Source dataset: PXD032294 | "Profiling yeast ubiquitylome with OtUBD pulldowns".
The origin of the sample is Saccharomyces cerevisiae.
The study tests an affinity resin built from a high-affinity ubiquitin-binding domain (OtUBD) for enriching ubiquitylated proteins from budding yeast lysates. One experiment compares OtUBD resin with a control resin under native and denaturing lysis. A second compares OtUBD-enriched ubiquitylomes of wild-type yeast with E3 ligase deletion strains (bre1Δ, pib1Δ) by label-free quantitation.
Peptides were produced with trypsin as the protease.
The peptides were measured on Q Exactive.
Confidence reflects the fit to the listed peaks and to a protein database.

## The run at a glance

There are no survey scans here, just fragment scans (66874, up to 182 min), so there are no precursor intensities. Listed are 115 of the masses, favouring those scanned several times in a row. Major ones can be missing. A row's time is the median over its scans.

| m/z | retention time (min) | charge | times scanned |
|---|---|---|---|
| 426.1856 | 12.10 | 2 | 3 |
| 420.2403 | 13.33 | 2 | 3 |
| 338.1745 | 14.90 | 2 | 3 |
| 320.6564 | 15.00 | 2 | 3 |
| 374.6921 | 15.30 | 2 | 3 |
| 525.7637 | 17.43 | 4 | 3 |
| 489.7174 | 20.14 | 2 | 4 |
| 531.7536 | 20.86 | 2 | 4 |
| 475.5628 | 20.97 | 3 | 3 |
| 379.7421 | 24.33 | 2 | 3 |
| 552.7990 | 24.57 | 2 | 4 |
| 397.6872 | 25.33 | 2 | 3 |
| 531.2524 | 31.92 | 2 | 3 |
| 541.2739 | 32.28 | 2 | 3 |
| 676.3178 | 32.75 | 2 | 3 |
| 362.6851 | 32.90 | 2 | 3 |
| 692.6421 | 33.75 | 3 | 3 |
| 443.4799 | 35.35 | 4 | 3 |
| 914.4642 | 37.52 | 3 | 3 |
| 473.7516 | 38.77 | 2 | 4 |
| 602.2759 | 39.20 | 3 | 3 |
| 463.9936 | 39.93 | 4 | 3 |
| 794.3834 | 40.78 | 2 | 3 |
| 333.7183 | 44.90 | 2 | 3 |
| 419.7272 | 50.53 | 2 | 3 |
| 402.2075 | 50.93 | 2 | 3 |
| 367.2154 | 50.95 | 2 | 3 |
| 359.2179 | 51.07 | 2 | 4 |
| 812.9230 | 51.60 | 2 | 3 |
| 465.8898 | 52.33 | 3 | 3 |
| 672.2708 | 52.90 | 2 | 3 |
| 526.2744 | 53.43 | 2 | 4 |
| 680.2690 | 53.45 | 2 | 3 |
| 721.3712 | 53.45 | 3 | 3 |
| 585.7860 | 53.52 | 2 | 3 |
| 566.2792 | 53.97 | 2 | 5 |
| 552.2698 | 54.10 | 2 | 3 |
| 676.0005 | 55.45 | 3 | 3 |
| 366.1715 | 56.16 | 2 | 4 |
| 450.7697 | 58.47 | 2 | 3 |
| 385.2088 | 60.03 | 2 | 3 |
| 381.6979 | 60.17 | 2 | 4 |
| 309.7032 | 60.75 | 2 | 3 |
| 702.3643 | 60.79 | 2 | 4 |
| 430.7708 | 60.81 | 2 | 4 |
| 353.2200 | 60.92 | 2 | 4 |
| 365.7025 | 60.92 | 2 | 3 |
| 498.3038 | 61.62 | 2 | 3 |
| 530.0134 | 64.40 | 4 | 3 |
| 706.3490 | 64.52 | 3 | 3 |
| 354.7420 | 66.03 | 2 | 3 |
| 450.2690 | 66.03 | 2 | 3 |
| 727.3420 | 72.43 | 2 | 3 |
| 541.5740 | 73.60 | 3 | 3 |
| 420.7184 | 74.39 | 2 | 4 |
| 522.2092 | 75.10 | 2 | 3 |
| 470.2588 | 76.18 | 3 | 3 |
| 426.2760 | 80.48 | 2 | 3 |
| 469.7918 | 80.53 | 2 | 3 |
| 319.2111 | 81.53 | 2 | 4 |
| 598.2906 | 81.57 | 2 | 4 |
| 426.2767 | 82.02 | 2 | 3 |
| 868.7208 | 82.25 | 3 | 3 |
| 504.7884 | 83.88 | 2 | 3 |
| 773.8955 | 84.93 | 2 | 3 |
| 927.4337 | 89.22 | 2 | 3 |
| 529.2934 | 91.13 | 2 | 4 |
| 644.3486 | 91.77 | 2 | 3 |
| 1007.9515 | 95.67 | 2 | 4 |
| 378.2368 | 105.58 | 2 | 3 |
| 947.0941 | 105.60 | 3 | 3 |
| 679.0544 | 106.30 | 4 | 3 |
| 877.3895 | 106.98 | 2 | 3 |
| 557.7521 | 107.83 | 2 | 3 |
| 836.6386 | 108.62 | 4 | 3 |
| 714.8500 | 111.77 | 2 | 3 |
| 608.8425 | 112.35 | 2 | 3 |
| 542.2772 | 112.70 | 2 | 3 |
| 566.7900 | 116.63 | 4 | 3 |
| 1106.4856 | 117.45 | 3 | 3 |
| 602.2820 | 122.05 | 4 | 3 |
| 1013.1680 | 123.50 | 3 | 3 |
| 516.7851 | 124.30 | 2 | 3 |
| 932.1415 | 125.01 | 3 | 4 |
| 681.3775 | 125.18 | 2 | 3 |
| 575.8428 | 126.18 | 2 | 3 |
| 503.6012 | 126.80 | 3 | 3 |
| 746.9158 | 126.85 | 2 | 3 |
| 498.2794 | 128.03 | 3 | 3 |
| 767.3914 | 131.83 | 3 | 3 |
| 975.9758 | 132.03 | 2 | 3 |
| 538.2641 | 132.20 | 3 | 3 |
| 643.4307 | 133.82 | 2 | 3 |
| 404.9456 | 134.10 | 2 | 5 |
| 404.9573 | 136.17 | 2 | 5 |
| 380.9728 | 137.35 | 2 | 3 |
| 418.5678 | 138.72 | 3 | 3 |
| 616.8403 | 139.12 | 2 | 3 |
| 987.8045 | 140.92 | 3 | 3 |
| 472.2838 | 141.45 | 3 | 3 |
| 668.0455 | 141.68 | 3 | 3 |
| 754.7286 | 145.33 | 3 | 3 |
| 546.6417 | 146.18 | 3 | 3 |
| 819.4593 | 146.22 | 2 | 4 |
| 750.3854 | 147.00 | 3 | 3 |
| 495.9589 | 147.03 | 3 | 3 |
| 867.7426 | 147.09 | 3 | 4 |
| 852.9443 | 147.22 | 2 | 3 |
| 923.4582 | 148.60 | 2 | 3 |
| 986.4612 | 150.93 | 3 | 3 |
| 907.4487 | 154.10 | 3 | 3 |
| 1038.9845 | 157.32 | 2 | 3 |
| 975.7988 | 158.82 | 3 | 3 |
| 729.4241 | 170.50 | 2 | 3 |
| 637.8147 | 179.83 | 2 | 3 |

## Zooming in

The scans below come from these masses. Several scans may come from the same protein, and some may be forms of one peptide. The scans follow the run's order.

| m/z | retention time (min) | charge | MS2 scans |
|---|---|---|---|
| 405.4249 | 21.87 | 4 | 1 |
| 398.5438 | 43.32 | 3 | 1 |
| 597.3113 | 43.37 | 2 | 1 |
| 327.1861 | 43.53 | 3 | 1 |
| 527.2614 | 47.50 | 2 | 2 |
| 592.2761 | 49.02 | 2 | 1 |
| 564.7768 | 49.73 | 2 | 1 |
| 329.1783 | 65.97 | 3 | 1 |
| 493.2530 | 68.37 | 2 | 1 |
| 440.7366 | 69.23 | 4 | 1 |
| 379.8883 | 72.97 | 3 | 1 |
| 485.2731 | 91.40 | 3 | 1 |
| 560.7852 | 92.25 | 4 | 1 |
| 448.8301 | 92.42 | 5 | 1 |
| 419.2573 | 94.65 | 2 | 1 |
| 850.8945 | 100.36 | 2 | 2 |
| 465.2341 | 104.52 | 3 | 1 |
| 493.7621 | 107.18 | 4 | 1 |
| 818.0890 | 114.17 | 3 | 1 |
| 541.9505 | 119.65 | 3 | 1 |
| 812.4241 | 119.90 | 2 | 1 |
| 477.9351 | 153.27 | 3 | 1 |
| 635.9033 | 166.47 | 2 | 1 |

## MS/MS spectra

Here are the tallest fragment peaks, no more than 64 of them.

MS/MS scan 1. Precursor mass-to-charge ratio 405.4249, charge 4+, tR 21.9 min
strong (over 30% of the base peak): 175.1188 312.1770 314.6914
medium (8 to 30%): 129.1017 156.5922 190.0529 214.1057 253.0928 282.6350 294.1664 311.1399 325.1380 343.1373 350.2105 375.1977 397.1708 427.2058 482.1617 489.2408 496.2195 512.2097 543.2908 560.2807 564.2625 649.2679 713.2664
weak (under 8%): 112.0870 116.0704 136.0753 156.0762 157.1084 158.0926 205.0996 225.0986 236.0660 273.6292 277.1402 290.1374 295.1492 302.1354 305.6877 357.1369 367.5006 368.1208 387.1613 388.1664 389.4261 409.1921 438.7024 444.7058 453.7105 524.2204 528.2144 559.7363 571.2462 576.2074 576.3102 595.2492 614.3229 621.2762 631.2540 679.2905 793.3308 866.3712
Ion assignments:
175.1188 y1 +R
312.1770 y2 +H
156.5922 y2^2
427.2058 y3 +D
214.1057 y3^2
564.2625 y4 +H
282.6350 y4^2
679.2905 y5 +D
793.3308 y6 +N
397.1708 y6^2
453.7105 y7^2 +I
190.0529 b1 +[Acetyl]-M[Oxidation]
576.2074 b4 +DRD
713.2664 b5 +H
357.1369 b5^2
528.2144 b8^2 +IND
157.1084 y1-18
158.0926 y1-17
294.1664 y2-18
295.1492 y2-17
409.1921 y3-18
205.0996 y3-18^2
273.6292 y4-18^2
388.1664 y6-18^2
444.7058 y7-18^2
571.2462 y9-17^2
512.2097 b4-64
649.2679 b5-64
389.4261 precursor-64^4
225.0986 internal DH-28
253.0928 internal DH
368.1208 internal DHD
387.1613 internal DRD
482.1617 internal NDHD
524.2204 internal DRDH
112.0870 R-17 immonium
Sequence: [Acetyl]-M[Oxidation]DRDHINDHDHR [very high]
Protein: Protein SNA3 (SNA3, P14359)

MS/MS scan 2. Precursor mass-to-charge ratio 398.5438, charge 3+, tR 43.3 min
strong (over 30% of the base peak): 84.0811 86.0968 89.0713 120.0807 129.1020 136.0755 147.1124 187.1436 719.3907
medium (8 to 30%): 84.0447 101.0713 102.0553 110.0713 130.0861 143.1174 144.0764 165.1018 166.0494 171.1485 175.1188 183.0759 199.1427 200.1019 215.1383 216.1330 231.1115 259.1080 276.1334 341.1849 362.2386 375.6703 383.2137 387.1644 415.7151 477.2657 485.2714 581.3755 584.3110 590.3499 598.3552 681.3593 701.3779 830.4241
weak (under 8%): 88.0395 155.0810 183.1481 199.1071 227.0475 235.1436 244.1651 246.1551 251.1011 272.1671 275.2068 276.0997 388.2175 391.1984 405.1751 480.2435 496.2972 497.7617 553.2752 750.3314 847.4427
Ion assignments:
147.1124 y1 +K
275.2068 y2 +K
362.2386 y3 +S
477.2657 y4 +D
590.3499 y5 +L
719.3907 y6 +E
847.4427 y7 +Q
497.7617 y8^2 +F
200.1019 b2 +AQ
129.1020 y1-18
130.0861 y1-17
701.3779 y6-18
830.4241 y7-17
415.7151 y7-17^2
553.2752 y9-17^2
183.0759 b2-17
387.1644 internal FQE-18
405.1751 internal FQE
84.0447 E-18 immonium
84.0811 K-17 immonium
86.0968 L/I immonium
88.0395 D immonium
101.0713 Q immonium
102.0553 E immonium
120.0807 F immonium
Sequence: AQFQELDSKK [very high]
Protein: 26S proteasome regulatory subunit RPN9 (RPN9, Q04062)

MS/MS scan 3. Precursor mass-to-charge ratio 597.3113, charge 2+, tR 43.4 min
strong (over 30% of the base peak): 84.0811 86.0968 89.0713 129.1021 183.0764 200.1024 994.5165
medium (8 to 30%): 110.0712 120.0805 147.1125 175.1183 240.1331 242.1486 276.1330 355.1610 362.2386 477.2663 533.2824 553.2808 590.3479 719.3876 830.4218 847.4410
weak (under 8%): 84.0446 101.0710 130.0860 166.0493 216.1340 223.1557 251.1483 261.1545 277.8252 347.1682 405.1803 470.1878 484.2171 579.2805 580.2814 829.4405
The same neutral mass as scan 2, in a different charge state and at about the same time. Recurring here: that scan's b2, y1, y3, y4, y5, y6 and y7.
Ion assignments:
147.1125 y1 +K
362.2386 y3 +SK
477.2663 y4 +D
590.3479 y5 +L
719.3876 y6 +E
847.4410 y7 +Q
994.5165 y8 +F
200.1024 b2 +AQ
347.1682 b3 +F
129.1021 y1-18
130.0860 y1-17
829.4405 y7-18
830.4218 y7-17
553.2808 y9-17^2
183.0764 b2-17
216.1340 internal SK
276.1330 internal QF
84.0446 E-18 immonium
84.0811 K-17 immonium
86.0968 L/I immonium
101.0710 Q immonium
120.0805 F immonium
Sequence: AQFQELDSKK [very high]
Protein: 26S proteasome regulatory subunit RPN9 (RPN9, Q04062)

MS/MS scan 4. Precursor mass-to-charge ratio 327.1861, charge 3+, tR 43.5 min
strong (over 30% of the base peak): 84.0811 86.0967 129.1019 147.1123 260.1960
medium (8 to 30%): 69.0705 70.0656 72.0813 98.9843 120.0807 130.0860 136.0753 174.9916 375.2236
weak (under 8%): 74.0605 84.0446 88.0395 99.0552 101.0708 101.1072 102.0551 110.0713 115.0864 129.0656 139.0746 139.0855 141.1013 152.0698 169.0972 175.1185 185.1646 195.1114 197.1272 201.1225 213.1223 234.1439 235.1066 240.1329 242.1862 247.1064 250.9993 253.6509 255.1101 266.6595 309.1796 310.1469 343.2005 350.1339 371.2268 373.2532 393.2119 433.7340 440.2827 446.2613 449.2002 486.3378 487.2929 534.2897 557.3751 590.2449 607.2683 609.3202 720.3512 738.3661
Ion assignments:
147.1123 y1 +K
74.0605 y1^2
260.1960 y2 +L
375.2236 y3 +D
446.2613 y4 +A
609.3202 y5 +Y
738.3661 y6 +E
433.7340 y7^2 +K
242.1862 b2 +IK
371.2268 b3 +E
534.2897 b4 +Y
720.3512 b6 +AD
129.1019 y1-18
130.0860 y1-17
235.1066 internal YA
350.1339 internal YAD
84.0446 E-18 immonium
84.0811 K-17 immonium
86.0967 L/I immonium
88.0395 D immonium
101.1072 K immonium
102.0551 E immonium
136.0753 Y immonium
Sequence: IKEYADLK [very high]
Protein: Metal resistance protein YCF1 (YCF1, P39109)

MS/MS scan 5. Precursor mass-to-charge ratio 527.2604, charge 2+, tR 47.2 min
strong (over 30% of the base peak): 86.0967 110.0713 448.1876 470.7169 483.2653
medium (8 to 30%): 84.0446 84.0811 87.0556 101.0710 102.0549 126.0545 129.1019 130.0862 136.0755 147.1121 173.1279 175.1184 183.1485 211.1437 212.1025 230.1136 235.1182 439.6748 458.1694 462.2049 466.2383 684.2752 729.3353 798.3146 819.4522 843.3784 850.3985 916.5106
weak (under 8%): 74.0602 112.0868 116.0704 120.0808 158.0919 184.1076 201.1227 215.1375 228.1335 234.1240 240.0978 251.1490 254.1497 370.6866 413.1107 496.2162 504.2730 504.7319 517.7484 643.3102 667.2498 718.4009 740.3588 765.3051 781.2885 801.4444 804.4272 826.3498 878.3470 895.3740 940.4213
Ion assignments: nothing assigned
Sequence: no peptide assigned

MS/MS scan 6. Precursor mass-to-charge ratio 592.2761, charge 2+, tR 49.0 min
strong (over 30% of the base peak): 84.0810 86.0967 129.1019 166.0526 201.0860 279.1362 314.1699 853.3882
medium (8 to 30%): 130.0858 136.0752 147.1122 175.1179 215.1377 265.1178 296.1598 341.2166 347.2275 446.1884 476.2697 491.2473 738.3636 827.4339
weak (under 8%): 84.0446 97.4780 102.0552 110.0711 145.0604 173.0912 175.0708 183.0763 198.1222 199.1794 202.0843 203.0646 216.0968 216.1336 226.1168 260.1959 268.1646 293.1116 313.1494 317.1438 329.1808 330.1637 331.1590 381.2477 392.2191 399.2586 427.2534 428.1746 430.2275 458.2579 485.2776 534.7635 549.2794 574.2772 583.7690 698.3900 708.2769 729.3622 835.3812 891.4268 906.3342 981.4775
Ion assignments:
147.1122 y1 +K
260.1959 y2 +L
347.2275 y3 +S
476.2697 y4 +E
738.3636 y6 +FD
853.3882 y7 +D
981.4775 y8 +K
491.2473 y8^2
534.7635 y9^2 +S
203.0646 b2 +DS
331.1590 b3 +K
446.1884 b4 +D
708.2769 b6 +FD
129.1019 y1-18
130.0858 y1-17
458.2579 y4-18
574.2772 y5-17
835.3812 y7-18
313.1494 b3-18
428.1746 b4-18
906.3342 b8-18
175.0708 a2
583.7690 precursor-17^2
330.1637 internal ESL
84.0446 E-18 immonium
84.0810 K-17 immonium
86.0967 L/I immonium
102.0552 E immonium
Sequence: DSKDFDESLK [very high]
Protein: 26S proteasome regulatory subunit RPN9 (RPN9, Q04062)

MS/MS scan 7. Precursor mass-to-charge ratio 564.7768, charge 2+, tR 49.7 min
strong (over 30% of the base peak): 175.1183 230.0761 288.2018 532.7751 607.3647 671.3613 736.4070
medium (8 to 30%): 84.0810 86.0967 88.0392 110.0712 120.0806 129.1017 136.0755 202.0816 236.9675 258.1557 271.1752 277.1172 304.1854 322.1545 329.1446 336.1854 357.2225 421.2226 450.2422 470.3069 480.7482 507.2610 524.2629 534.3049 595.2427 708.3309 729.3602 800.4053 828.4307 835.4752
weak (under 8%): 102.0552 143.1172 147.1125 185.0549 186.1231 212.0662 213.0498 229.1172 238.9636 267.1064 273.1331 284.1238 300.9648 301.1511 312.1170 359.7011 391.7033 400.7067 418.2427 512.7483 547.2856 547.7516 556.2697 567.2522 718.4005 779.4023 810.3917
Ion assignments:
175.1183 y1 +R
322.1545 y2 +M[Oxidation]
421.2226 y3 +V
534.3049 y4 +L
671.3613 y5 +H
336.1854 y5^2
800.4053 y6 +E
400.7067 y6^2
450.2422 y7^2 +V
507.2610 y8^2 +N
230.0761 b2 +DN
329.1446 b3 +V
595.2427 b5 +EH
708.3309 b6 +L
258.1557 y2-64
357.2225 y3-64
470.3069 y4-64
607.3647 y5-64
304.1854 y5-64^2
736.4070 y6-64
391.7033 y6-18^2
835.4752 y7-64
418.2427 y7-64^2
212.0662 b2-18
213.0498 b2-17
312.1170 b3-17
88.0392 a1
202.0816 a2
301.1511 a3
567.2522 a5
532.7751 precursor-64^2
229.1172 internal VE
267.1064 internal EH
86.0967 L/I immonium
102.0552 E immonium
110.0712 H immonium
Sequence: DNVEHLVM[Oxidation]R [very high]
Protein: 26S proteasome regulatory subunit RPN9 (RPN9, Q04062)

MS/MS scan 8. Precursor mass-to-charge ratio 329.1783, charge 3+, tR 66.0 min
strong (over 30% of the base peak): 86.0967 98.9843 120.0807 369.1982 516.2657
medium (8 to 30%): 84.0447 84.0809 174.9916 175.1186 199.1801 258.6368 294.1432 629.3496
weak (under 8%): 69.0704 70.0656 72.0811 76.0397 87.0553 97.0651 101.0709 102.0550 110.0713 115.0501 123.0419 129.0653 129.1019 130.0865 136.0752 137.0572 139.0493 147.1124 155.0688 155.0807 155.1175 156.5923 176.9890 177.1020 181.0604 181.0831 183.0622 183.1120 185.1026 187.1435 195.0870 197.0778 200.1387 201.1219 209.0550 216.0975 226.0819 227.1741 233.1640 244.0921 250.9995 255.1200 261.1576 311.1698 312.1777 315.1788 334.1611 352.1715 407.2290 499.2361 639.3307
Ion assignments:
175.1186 y1 +R
312.1777 y2 +H
156.5923 y2^2
369.1982 y3 +G
185.1026 y3^2
516.2657 y4 +F
258.6368 y4^2
629.3496 y5 +L
315.1788 y5^2
244.0921 b2 +EN
352.1715 y3-17
499.2361 y4-17
226.0819 b2-18
102.0550 a1
216.0975 a2
195.0870 internal GH
199.1801 internal IL-28
227.1741 internal IL
233.1640 internal LF-28
261.1576 internal LF
84.0447 E-18 immonium
86.0967 L/I immonium
87.0553 N immonium
110.0713 H immonium
120.0807 F immonium
Sequence: ENILFGHR [very high]
Protein: Metal resistance protein YCF1 (YCF1, P39109)

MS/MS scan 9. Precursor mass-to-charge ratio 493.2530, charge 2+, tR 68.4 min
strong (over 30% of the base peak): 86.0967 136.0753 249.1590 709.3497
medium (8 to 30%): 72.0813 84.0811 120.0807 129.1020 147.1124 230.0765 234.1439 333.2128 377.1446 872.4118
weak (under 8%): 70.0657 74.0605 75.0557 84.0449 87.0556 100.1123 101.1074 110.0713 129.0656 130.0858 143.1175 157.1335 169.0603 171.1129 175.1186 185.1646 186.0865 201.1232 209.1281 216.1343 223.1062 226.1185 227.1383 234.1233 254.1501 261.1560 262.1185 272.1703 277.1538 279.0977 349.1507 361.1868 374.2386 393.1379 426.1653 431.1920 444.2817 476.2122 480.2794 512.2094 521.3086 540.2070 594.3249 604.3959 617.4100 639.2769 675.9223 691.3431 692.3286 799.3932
Ion assignments:
147.1124 y1 +K
234.1439 y2 +S
333.2128 y3 +V
480.2794 y4 +F
594.3249 y5 +N
709.3497 y6 +D
872.4118 y7 +Y
277.1538 b2 +LY
129.1020 y1-18
130.0858 y1-17
216.1343 y2-18
691.3431 y6-18
692.3286 y6-17
249.1590 a2
230.0765 internal DN
234.1233 internal NF-28
262.1185 internal NF
279.0977 internal YD
361.1868 internal NFV
377.1446 internal DNF
393.1379 internal YDN
476.2122 internal DNFV
540.2070 internal YDNF
72.0813 V immonium
84.0811 K-17 immonium
86.0967 L/I immonium
87.0556 N immonium
101.1074 K immonium
120.0807 F immonium
136.0753 Y immonium
Sequence: LYDNFVSK [very high]
Protein: 26S proteasome regulatory subunit RPN9 (RPN9, Q04062)

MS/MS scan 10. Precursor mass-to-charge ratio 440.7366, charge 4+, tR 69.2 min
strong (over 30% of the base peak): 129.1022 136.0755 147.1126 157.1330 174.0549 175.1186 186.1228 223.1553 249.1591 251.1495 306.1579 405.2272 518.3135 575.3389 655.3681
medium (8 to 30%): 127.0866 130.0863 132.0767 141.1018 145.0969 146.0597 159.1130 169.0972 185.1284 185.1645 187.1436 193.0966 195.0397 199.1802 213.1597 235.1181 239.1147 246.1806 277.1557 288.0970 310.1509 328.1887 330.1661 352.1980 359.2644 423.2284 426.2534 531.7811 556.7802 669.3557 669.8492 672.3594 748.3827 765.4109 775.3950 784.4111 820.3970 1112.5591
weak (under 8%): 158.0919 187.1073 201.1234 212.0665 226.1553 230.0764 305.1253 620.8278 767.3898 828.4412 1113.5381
Ion assignments:
175.1186 y1 +R
306.1579 y2 +M
405.2272 y3 +V
518.3135 y4 +L
655.3681 y5 +H
328.1887 y5^2
784.4111 y6 +E
1112.5591 y9 +DNV
556.7802 y9^2
620.8278 y10^2 +K
669.3557 y11^2 +P
310.1509 b3 +ATH
423.2284 b4 +L
158.0919 y1-17
251.1495 y4-17^2
767.3898 y6-17
669.8492 b12-17^2
145.0969 a2
352.1980 internal THL
Sequence: ATHLPKDNVEHLVMR [very high]
Protein: 26S proteasome regulatory subunit RPN9 (RPN9, Q04062)

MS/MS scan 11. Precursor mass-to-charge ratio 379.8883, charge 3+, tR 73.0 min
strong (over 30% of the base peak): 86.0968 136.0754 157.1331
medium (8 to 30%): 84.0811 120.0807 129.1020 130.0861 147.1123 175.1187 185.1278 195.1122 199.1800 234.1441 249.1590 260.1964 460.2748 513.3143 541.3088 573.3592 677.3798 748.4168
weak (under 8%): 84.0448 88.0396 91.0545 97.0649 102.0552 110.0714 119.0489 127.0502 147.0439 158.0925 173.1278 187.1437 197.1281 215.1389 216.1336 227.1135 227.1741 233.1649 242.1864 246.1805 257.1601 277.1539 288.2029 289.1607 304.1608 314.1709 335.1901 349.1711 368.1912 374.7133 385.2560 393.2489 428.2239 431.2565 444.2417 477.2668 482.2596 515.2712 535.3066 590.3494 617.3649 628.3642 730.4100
Ion assignments:
147.1123 y1 +K
234.1441 y2 +S
349.1711 y3 +D
477.2668 y4 +K
590.3494 y5 +L
677.3798 y6 +S
748.4168 y7 +A
374.7133 y7^2
431.2565 y8^2 +L
277.1539 b2 +YL
129.1020 y1-18
130.0861 y1-17
216.1336 y2-18
730.4100 y7-18
444.2417 b8-17^2
249.1590 a2
157.1331 internal LA-28
185.1278 internal LA
199.1800 internal LL-28
227.1741 internal LL
242.1864 internal LK
84.0811 K-17 immonium
86.0968 L/I immonium
88.0396 D immonium
136.0754 Y immonium
Sequence: YLLASLKDSK [very high]
Protein: 26S proteasome regulatory subunit RPN9 (RPN9, Q04062)

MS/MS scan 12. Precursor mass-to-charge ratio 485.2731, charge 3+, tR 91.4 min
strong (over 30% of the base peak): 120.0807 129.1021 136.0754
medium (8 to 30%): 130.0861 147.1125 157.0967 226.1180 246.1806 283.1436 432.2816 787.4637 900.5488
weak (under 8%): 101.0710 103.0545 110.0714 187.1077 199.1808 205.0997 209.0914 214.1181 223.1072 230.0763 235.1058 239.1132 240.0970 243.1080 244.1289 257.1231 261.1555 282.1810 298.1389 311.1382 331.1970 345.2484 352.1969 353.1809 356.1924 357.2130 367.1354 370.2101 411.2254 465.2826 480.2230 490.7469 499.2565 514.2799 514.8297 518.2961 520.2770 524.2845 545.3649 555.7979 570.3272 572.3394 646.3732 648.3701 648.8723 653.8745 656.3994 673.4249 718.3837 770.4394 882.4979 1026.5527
Ion assignments:
147.1125 y1 +K
246.1806 y2 +V
345.2484 y3 +V
432.2816 y4 +S
545.3649 y5 +L
673.4249 y6 +Q
787.4637 y7 +N
900.5488 y8 +I
514.8297 y9^2 +K
572.3394 y10^2 +D
653.8745 y11^2 +Y
311.1382 b2 +FY
129.1021 y1-18
130.0861 y1-17
656.3994 y6-17
770.4394 y7-17
283.1436 a2
187.1077 internal SV
243.1080 internal NQ
244.1289 internal DK
356.1924 internal INQ
357.2130 internal DKI
520.2770 internal YDKI
101.0710 Q immonium
120.0807 F immonium
136.0754 Y immonium
Sequence: FYDKINQLSVVK [very high]
Protein: 26S proteasome regulatory subunit RPN9 (RPN9, Q04062)

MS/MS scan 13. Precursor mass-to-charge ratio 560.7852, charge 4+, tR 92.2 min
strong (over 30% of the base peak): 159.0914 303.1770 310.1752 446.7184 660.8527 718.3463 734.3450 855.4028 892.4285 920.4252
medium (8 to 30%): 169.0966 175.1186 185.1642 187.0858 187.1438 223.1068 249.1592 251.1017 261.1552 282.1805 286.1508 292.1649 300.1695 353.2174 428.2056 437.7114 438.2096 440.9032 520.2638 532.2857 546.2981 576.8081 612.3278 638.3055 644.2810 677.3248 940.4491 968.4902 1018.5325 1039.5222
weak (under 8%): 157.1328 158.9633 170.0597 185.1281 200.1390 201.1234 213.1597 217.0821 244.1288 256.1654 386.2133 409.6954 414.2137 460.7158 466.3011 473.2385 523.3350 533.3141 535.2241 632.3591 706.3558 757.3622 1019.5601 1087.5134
Ion assignments:
175.1186 y1 +R
303.1770 y2 +Q
546.2981 y4 +KD
718.3463 y6 +GD
855.4028 y7 +H
428.2056 y7^2
968.4902 y8 +I
1039.5222 y9 +A
520.2638 y9^2
576.8081 y10^2 +L
612.3278 y11^2 +A
660.8527 y12^2 +P
440.9032 y12^3
677.3248 b5
734.3450 b6 +G
920.4252 b7 +W
460.7158 b7^2
286.1508 y2-17
249.1592 a2
892.4285 a7
157.1328 internal AL-28
169.0966 internal PA
185.1281 internal AL
244.1288 internal DK
256.1654 internal ALA
282.1805 internal PAL
353.2174 internal PALA
438.2096 internal HGDK
466.3011 internal PALAI
159.0914 W immonium
Sequence: YLREDGWPALAIHGDKDQR [very high]
Protein: ATP-dependent RNA helicase DBP2 (DBP2, P24783)

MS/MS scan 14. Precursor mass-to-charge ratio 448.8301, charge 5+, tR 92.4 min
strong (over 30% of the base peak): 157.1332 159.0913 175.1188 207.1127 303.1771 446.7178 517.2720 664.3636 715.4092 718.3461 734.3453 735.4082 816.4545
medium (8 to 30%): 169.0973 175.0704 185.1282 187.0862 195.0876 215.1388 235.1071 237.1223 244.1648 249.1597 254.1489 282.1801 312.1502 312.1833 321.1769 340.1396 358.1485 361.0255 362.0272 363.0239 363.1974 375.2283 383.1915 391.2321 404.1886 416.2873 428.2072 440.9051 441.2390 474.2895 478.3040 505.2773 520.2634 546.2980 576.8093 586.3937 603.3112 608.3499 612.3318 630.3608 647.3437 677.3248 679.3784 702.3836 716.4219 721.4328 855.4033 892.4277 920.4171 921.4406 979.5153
Same neutral mass as scan 13, in a different charge state and at about the same time. The peaks in common include that scan's y4, y6, y7, y7^2, y9^2, y10^2, y11^2 and y12^3.
Ion assignments:
175.1188 y1 +R
303.1771 y2 +Q
546.2980 y4 +KD
718.3461 y6 +GD
855.4033 y7 +H
428.2072 y7^2
520.2634 y9^2 +AI
576.8093 y10^2 +L
612.3318 y11^2 +A
440.9051 y12^3 +P
677.3248 b5
734.3453 b6 +G
920.4171 b7 +W
249.1597 a2
892.4277 a7
282.1801 internal PAL
159.0913 W immonium
441.2390 y12^3 isotope
Sequence: YLREDGWPALAIHGDKDQR [very high]
Protein: ATP-dependent RNA helicase DBP2 (DBP2, P24783)

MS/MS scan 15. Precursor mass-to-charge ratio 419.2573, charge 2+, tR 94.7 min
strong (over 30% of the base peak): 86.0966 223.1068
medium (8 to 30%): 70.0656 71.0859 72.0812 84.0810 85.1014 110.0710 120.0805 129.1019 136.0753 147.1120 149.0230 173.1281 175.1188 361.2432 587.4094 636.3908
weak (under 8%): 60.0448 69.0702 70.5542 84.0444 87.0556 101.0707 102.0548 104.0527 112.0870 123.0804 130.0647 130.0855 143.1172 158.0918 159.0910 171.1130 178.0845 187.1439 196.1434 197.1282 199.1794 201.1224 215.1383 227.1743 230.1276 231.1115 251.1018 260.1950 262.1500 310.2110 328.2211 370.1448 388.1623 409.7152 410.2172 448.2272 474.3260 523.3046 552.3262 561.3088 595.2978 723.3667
Ion assignments:
147.1120 y1 +K
260.1950 y2 +L
361.2432 y3 +T
474.3260 y4 +I
587.4094 y5 +L
251.1018 b2 +SY
129.1019 y1-18
130.0855 y1-17
60.0448 a1
223.1068 a2
187.1439 internal IT-28
197.1282 internal IT-18
199.1794 internal LI-28
215.1383 internal IT
227.1743 internal LI
310.2110 internal LIT-18
328.2211 internal LIT
84.0810 K-17 immonium
86.0966 L/I immonium
136.0753 Y immonium
Sequence: SYLITLK [very high]
Protein: Leucine carboxyl methyltransferase 1 (PPM1, Q04081)

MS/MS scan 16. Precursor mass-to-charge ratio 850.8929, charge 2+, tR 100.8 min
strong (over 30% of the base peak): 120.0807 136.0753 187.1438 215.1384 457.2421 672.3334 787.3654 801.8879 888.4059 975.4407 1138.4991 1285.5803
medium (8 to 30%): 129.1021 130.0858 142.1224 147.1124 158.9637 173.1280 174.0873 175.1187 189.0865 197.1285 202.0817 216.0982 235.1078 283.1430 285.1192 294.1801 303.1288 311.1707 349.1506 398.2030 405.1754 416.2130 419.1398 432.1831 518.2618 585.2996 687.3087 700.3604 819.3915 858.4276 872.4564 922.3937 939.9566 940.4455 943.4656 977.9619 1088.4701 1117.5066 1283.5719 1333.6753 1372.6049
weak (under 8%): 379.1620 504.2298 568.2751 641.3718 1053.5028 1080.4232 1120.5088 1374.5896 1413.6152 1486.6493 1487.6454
Ion assignments:
147.1124 y1 +K
294.1801 y2 +F
457.2421 y3 +Y
585.2996 y4 +Q
672.3334 y5 +S
787.3654 y6 +N[Deamidated]
888.4059 y7 +T
975.4407 y8 +S
1138.4991 y9 +Y
1285.5803 y10 +F
1372.6049 y11 +S
1486.6493 y12 +N
215.1384 b2 +IT
416.2130 b4 +NS
129.1021 y1-18
130.0858 y1-17
568.2751 y4-17
197.1285 b2-18
311.1707 b3-18
398.2030 b4-18
187.1438 a2
174.0873 internal NS-28
189.0865 internal ST
202.0817 internal NS
216.0982 internal TN
235.1078 internal SF
285.1192 internal TNS-18
303.1288 internal TNS
349.1506 internal NSF
379.1620 internal SQY
120.0807 F immonium
136.0753 Y immonium
1487.6454 y12 isotope
Sequence: ITNSFYSTN[Deamidated]SQYFK [very high]
Protein: 26S proteasome regulatory subunit RPN9 (RPN9, Q04062)

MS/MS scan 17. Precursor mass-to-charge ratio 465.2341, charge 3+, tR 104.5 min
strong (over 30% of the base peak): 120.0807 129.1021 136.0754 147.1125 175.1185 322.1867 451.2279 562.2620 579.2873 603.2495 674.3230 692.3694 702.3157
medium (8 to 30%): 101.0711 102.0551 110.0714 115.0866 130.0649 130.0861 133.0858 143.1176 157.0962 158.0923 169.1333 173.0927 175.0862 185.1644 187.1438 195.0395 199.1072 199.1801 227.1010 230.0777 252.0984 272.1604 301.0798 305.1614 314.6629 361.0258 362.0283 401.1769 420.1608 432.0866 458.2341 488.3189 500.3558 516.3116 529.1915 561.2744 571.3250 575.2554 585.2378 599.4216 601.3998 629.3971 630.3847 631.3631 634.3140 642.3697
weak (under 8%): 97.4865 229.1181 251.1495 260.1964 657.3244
Ion assignments:
175.1185 y1 +R
322.1867 y2 +F
451.2279 y3 +E
579.2873 y4 +Q
692.3694 y5 +L
401.1769 b3 +ERD
603.2495 b4 +W[Oxidation]
702.3157 b5 +V
158.0923 y1-17
305.1614 y2-17
561.2744 y4-18
562.2620 y4-17
585.2378 b4-18
102.0551 a1
575.2554 a4
674.3230 a5
101.0711 Q immonium
120.0807 F immonium
Sequence: ERDW[Oxidation]VLQEFR [high]
Protein: ATP-dependent RNA helicase DBP2 (DBP2, P24783)

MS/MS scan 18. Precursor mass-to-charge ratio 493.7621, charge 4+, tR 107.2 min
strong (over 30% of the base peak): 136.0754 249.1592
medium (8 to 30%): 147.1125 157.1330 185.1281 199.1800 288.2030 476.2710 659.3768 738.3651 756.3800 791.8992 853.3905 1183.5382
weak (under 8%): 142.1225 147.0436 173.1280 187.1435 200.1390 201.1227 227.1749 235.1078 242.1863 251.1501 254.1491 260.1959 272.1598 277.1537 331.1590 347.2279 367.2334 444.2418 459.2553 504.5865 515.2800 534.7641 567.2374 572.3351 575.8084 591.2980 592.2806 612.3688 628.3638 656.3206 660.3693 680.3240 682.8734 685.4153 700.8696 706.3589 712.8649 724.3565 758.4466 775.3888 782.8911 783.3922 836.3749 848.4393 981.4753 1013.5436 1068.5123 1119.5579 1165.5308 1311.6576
Against scan 6, this peptide measures about 788.48 Da heavier. Shared peaks include scan 6's y1, y2, y3, y4, y6, y7, y8 and y9^2.
Ion assignments:
147.1125 y1 +K
260.1959 y2 +L
347.2279 y3 +S
476.2710 y4 +E
591.2980 y5 +D
738.3651 y6 +F
853.3905 y7 +D
981.4753 y8 +K
1068.5123 y9 +S
534.7641 y9^2
1183.5382 y10 +D
592.2806 y10^2
656.3206 y11^2 +K
712.8649 y12^2 +L
756.3800 y13^2 +S
504.5865 y13^3
791.8992 y14^2 +A
848.4393 y15^2 +L
277.1537 b2 +YL
242.1863 y2-18
836.3749 y7-17
1165.5308 y10-18
782.8911 y14-18^2
783.3922 y14-17^2
444.2418 b8-17^2
249.1592 a2
157.1330 internal LA-28
173.1280 internal SL-28
185.1281 internal LA
199.1800 internal LL-28
201.1227 internal SL
227.1749 internal LL
254.1491 internal LAS-18
272.1598 internal LAS
331.1590 internal KDS
459.2553 internal KDSK
136.0754 Y immonium
Sequence: YLLASLKDSKDFDESLK [very high]
Protein: 26S proteasome regulatory subunit RPN9 (RPN9, Q04062)

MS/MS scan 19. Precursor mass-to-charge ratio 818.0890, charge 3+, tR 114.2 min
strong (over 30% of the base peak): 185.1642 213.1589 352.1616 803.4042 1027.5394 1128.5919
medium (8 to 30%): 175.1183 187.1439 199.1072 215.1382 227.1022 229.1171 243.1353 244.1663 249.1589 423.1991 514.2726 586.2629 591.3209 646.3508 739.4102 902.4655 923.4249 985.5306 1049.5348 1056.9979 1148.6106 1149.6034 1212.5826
Ion assignments:
187.1439 y3^2 +ILK
244.1663 y4^2 +N
1027.5394 y9
514.2726 y9^2
1128.5919 y10 +T
213.1589 b2 +VI
185.1642 a2
199.1072 internal TP
215.1382 internal IE-28
227.1022 internal EP
243.1353 internal IE
Sequence: VIEPELEEQSAVTPEANENILK [low]
Protein: Kinetochore protein SPC24 (SPC24, Q04477), if the peptide is right

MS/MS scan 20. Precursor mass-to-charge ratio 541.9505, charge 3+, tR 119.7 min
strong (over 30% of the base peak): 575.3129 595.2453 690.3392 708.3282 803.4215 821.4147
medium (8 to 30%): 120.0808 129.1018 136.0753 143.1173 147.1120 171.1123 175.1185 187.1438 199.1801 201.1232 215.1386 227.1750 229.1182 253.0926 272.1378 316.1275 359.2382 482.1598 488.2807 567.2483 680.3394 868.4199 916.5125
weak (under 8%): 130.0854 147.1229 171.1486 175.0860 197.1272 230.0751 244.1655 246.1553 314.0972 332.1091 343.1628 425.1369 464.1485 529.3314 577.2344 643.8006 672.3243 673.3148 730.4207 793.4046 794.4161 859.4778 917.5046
Ion assignments:
175.1185 y1 +R
246.1553 y2 +A
359.2382 y3 +I
488.2807 y4 +E
575.3129 y5 +S
690.3392 y6 +D
803.4215 y7 +I
916.5125 y8 +L
253.0926 b2 +DH
425.1369 b4 +GD
482.1598 b5 +G
595.2453 b6 +I
708.3282 b7 +L
821.4147 b8 +L
672.3243 y6-18
673.3148 y6-17
464.1485 b5-18
577.2344 b6-18
567.2483 a6
143.1173 internal GI-28
171.1123 internal GI
199.1801 internal IL-28
201.1232 internal ID-28
227.1750 internal IL
229.1182 internal ID
230.0751 internal GDG
314.0972 internal DSE-18
332.1091 internal DSE
343.1628 internal GDGI
Sequence: DHGDGILLIDSEIAR [very high]
Protein: 26S proteasome regulatory subunit RPN9 (RPN9, Q04062)

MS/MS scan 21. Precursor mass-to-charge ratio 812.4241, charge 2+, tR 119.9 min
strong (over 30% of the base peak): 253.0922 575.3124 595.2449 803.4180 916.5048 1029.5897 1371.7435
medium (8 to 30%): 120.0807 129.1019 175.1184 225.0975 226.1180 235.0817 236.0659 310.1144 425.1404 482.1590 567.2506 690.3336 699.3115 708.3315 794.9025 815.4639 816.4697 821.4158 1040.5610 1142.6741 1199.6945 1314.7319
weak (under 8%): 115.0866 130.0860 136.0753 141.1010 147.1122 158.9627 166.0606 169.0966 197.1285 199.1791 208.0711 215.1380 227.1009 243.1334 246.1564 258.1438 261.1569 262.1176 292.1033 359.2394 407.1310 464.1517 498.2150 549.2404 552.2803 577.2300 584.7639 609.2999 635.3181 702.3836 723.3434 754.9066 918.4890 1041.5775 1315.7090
The same neutral mass as scan 20, in a different charge state and at about the same time. The peaks in common include that scan's b8, y1, y2, y3, y5, y6, y7 and y8.
Ion assignments:
175.1184 y1 +R
246.1564 y2 +A
359.2394 y3 +I
575.3124 y5 +SE
690.3336 y6 +D
803.4180 y7 +I
916.5048 y8 +L
1029.5897 y9 +L
1142.6741 y10 +I
1199.6945 y11 +G
1314.7319 y12 +D
1371.7435 y13 +G
754.9066 y14^2 +H
253.0922 b2 +DH
310.1144 b3 +G
425.1404 b4 +D
482.1590 b5 +G
595.2449 b6 +I
708.3315 b7 +L
821.4158 b8 +L
235.0817 b2-18
292.1033 b3-18
407.1310 b4-18
464.1517 b5-18
577.2300 b6-18
225.0975 a2
567.2506 a6
215.1380 internal EI-28
243.1334 internal EI
Sequence: DHGDGILLIDSEIAR [very high]
Protein: 26S proteasome regulatory subunit RPN9 (RPN9, Q04062)

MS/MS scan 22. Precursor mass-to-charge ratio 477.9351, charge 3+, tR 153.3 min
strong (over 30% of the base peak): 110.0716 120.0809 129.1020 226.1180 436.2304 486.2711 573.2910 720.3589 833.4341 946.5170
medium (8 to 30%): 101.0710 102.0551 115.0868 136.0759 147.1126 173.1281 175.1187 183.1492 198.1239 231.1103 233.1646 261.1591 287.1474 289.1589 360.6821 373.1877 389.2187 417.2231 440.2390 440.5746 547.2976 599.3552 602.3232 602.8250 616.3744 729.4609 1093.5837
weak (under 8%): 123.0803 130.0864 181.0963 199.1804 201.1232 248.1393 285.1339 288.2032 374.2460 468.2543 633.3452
Ion assignments:
175.1187 y1 +R
289.1589 y2 +N
436.2304 y3 +F
573.2910 y4 +H
287.1474 y4^2
720.3589 y5 +F
360.6821 y5^2
833.4341 y6 +I
417.2231 y6^2
946.5170 y7 +L
1093.5837 y8 +F
547.2976 y8^2
440.2390 y10^3 +PQ
486.2711 b4
599.3552 b5 +L
602.8250 y9-17^2
468.2543 b4-18
183.1492 a2
198.1239 internal PQ-28
226.1180 internal PQ
233.1646 internal FL-28
261.1591 internal FL
285.1339 internal FH
373.1877 internal PQF
374.2460 internal FLI
389.2187 internal QFL
101.0710 Q immonium
110.0716 H immonium
120.0809 F immonium
440.5746 y10^3 isotope
Sequence: LPQFLIFHFNR [very high]
Protein: Pre-mRNA-splicing factor SAD1 (SAD1, P43589)

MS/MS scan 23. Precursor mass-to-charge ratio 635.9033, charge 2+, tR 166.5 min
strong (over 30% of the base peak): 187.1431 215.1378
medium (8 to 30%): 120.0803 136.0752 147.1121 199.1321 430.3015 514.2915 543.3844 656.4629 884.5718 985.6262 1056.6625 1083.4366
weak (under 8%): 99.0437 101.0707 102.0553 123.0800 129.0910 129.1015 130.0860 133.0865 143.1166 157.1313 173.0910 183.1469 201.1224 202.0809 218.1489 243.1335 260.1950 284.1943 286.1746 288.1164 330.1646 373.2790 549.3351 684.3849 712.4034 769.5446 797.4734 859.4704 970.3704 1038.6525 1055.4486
Ion assignments:
147.1121 y1 +K
260.1950 y2 +L
373.2790 y3 +L
430.3015 y4 +G
543.3844 y5 +I
656.4629 y6 +L
769.5446 y7 +I
884.5718 y8 +D
985.6262 y9 +T
1056.6625 y10 +A
215.1378 b2 +TL
286.1746 b3 +A
129.1015 y1-18
130.0860 y1-17
1038.6525 y10-18
187.1431 a2
173.0910 internal AT
284.1943 internal LIG
288.1164 internal ATD
330.1646 internal TDI
Sequence: TLATDILIGLLK [very high]
Protein: Pre-mRNA-splicing factor ATP-dependent RNA helicase-like protein PRP2 (PRP2, P20095)

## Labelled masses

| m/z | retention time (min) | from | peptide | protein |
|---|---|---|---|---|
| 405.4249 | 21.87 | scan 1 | [Acetyl]-M[Oxidation]DRDHINDHDHR | SNA3 |
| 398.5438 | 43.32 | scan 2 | AQFQELDSKK | RPN9 |
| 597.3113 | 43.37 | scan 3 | AQFQELDSKK | RPN9 |
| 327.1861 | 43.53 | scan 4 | IKEYADLK | YCF1 |
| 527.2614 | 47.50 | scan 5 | no label | - |
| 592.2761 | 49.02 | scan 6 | DSKDFDESLK | RPN9 |
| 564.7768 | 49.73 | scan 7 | DNVEHLVM[Oxidation]R | RPN9 |
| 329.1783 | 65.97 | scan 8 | ENILFGHR | YCF1 |
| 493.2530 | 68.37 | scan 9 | LYDNFVSK | RPN9 |
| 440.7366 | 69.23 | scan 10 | ATHLPKDNVEHLVMR | RPN9 |
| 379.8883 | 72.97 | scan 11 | YLLASLKDSK | RPN9 |
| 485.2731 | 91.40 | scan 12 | FYDKINQLSVVK | RPN9 |
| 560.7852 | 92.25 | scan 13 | YLREDGWPALAIHGDKDQR | DBP2 |
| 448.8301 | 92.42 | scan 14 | YLREDGWPALAIHGDKDQR | DBP2 |
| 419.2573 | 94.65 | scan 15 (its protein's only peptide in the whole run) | SYLITLK | PPM1 (rests on one peptide) |
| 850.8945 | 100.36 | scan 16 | ITNSFYSTN[Deamidated]SQYFK | RPN9 |
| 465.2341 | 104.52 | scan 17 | ERDW[Oxidation]VLQEFR | DBP2 |
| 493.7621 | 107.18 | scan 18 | YLLASLKDSKDFDESLK | RPN9 |
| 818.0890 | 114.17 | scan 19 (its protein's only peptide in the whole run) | VIEPELEEQSAVTPEANENILK (uncertain) | SPC24, if the peptide is right (rests on one peptide) |
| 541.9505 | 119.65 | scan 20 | DHGDGILLIDSEIAR | RPN9 |
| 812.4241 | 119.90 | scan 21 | DHGDGILLIDSEIAR | RPN9 |
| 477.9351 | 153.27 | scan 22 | LPQFLIFHFNR | SAD1 |
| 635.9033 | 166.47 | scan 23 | TLATDILIGLLK | PRP2 |

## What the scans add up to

- Scans 2, 3, 6, 7, 9, 10, 11, 12, 16, 18, 20 and 21: 10 peptides of 26S proteasome regulatory subunit RPN9 (RPN9, Q04062). These scans cover residues 61-97, 104-113, 121-135, 167-180 and 316-330 of its 393 residues.
- Scans 4 and 8: 2 peptides of Metal resistance protein YCF1 (YCF1, P39109). These scans cover residues 709-716 and 1243-1250 of its 1515 residues.
- Scans 13, 14 and 17: 2 peptides of ATP-dependent RNA helicase DBP2 (DBP2, P24783). These scans cover residues 379-407 of its 546 residues.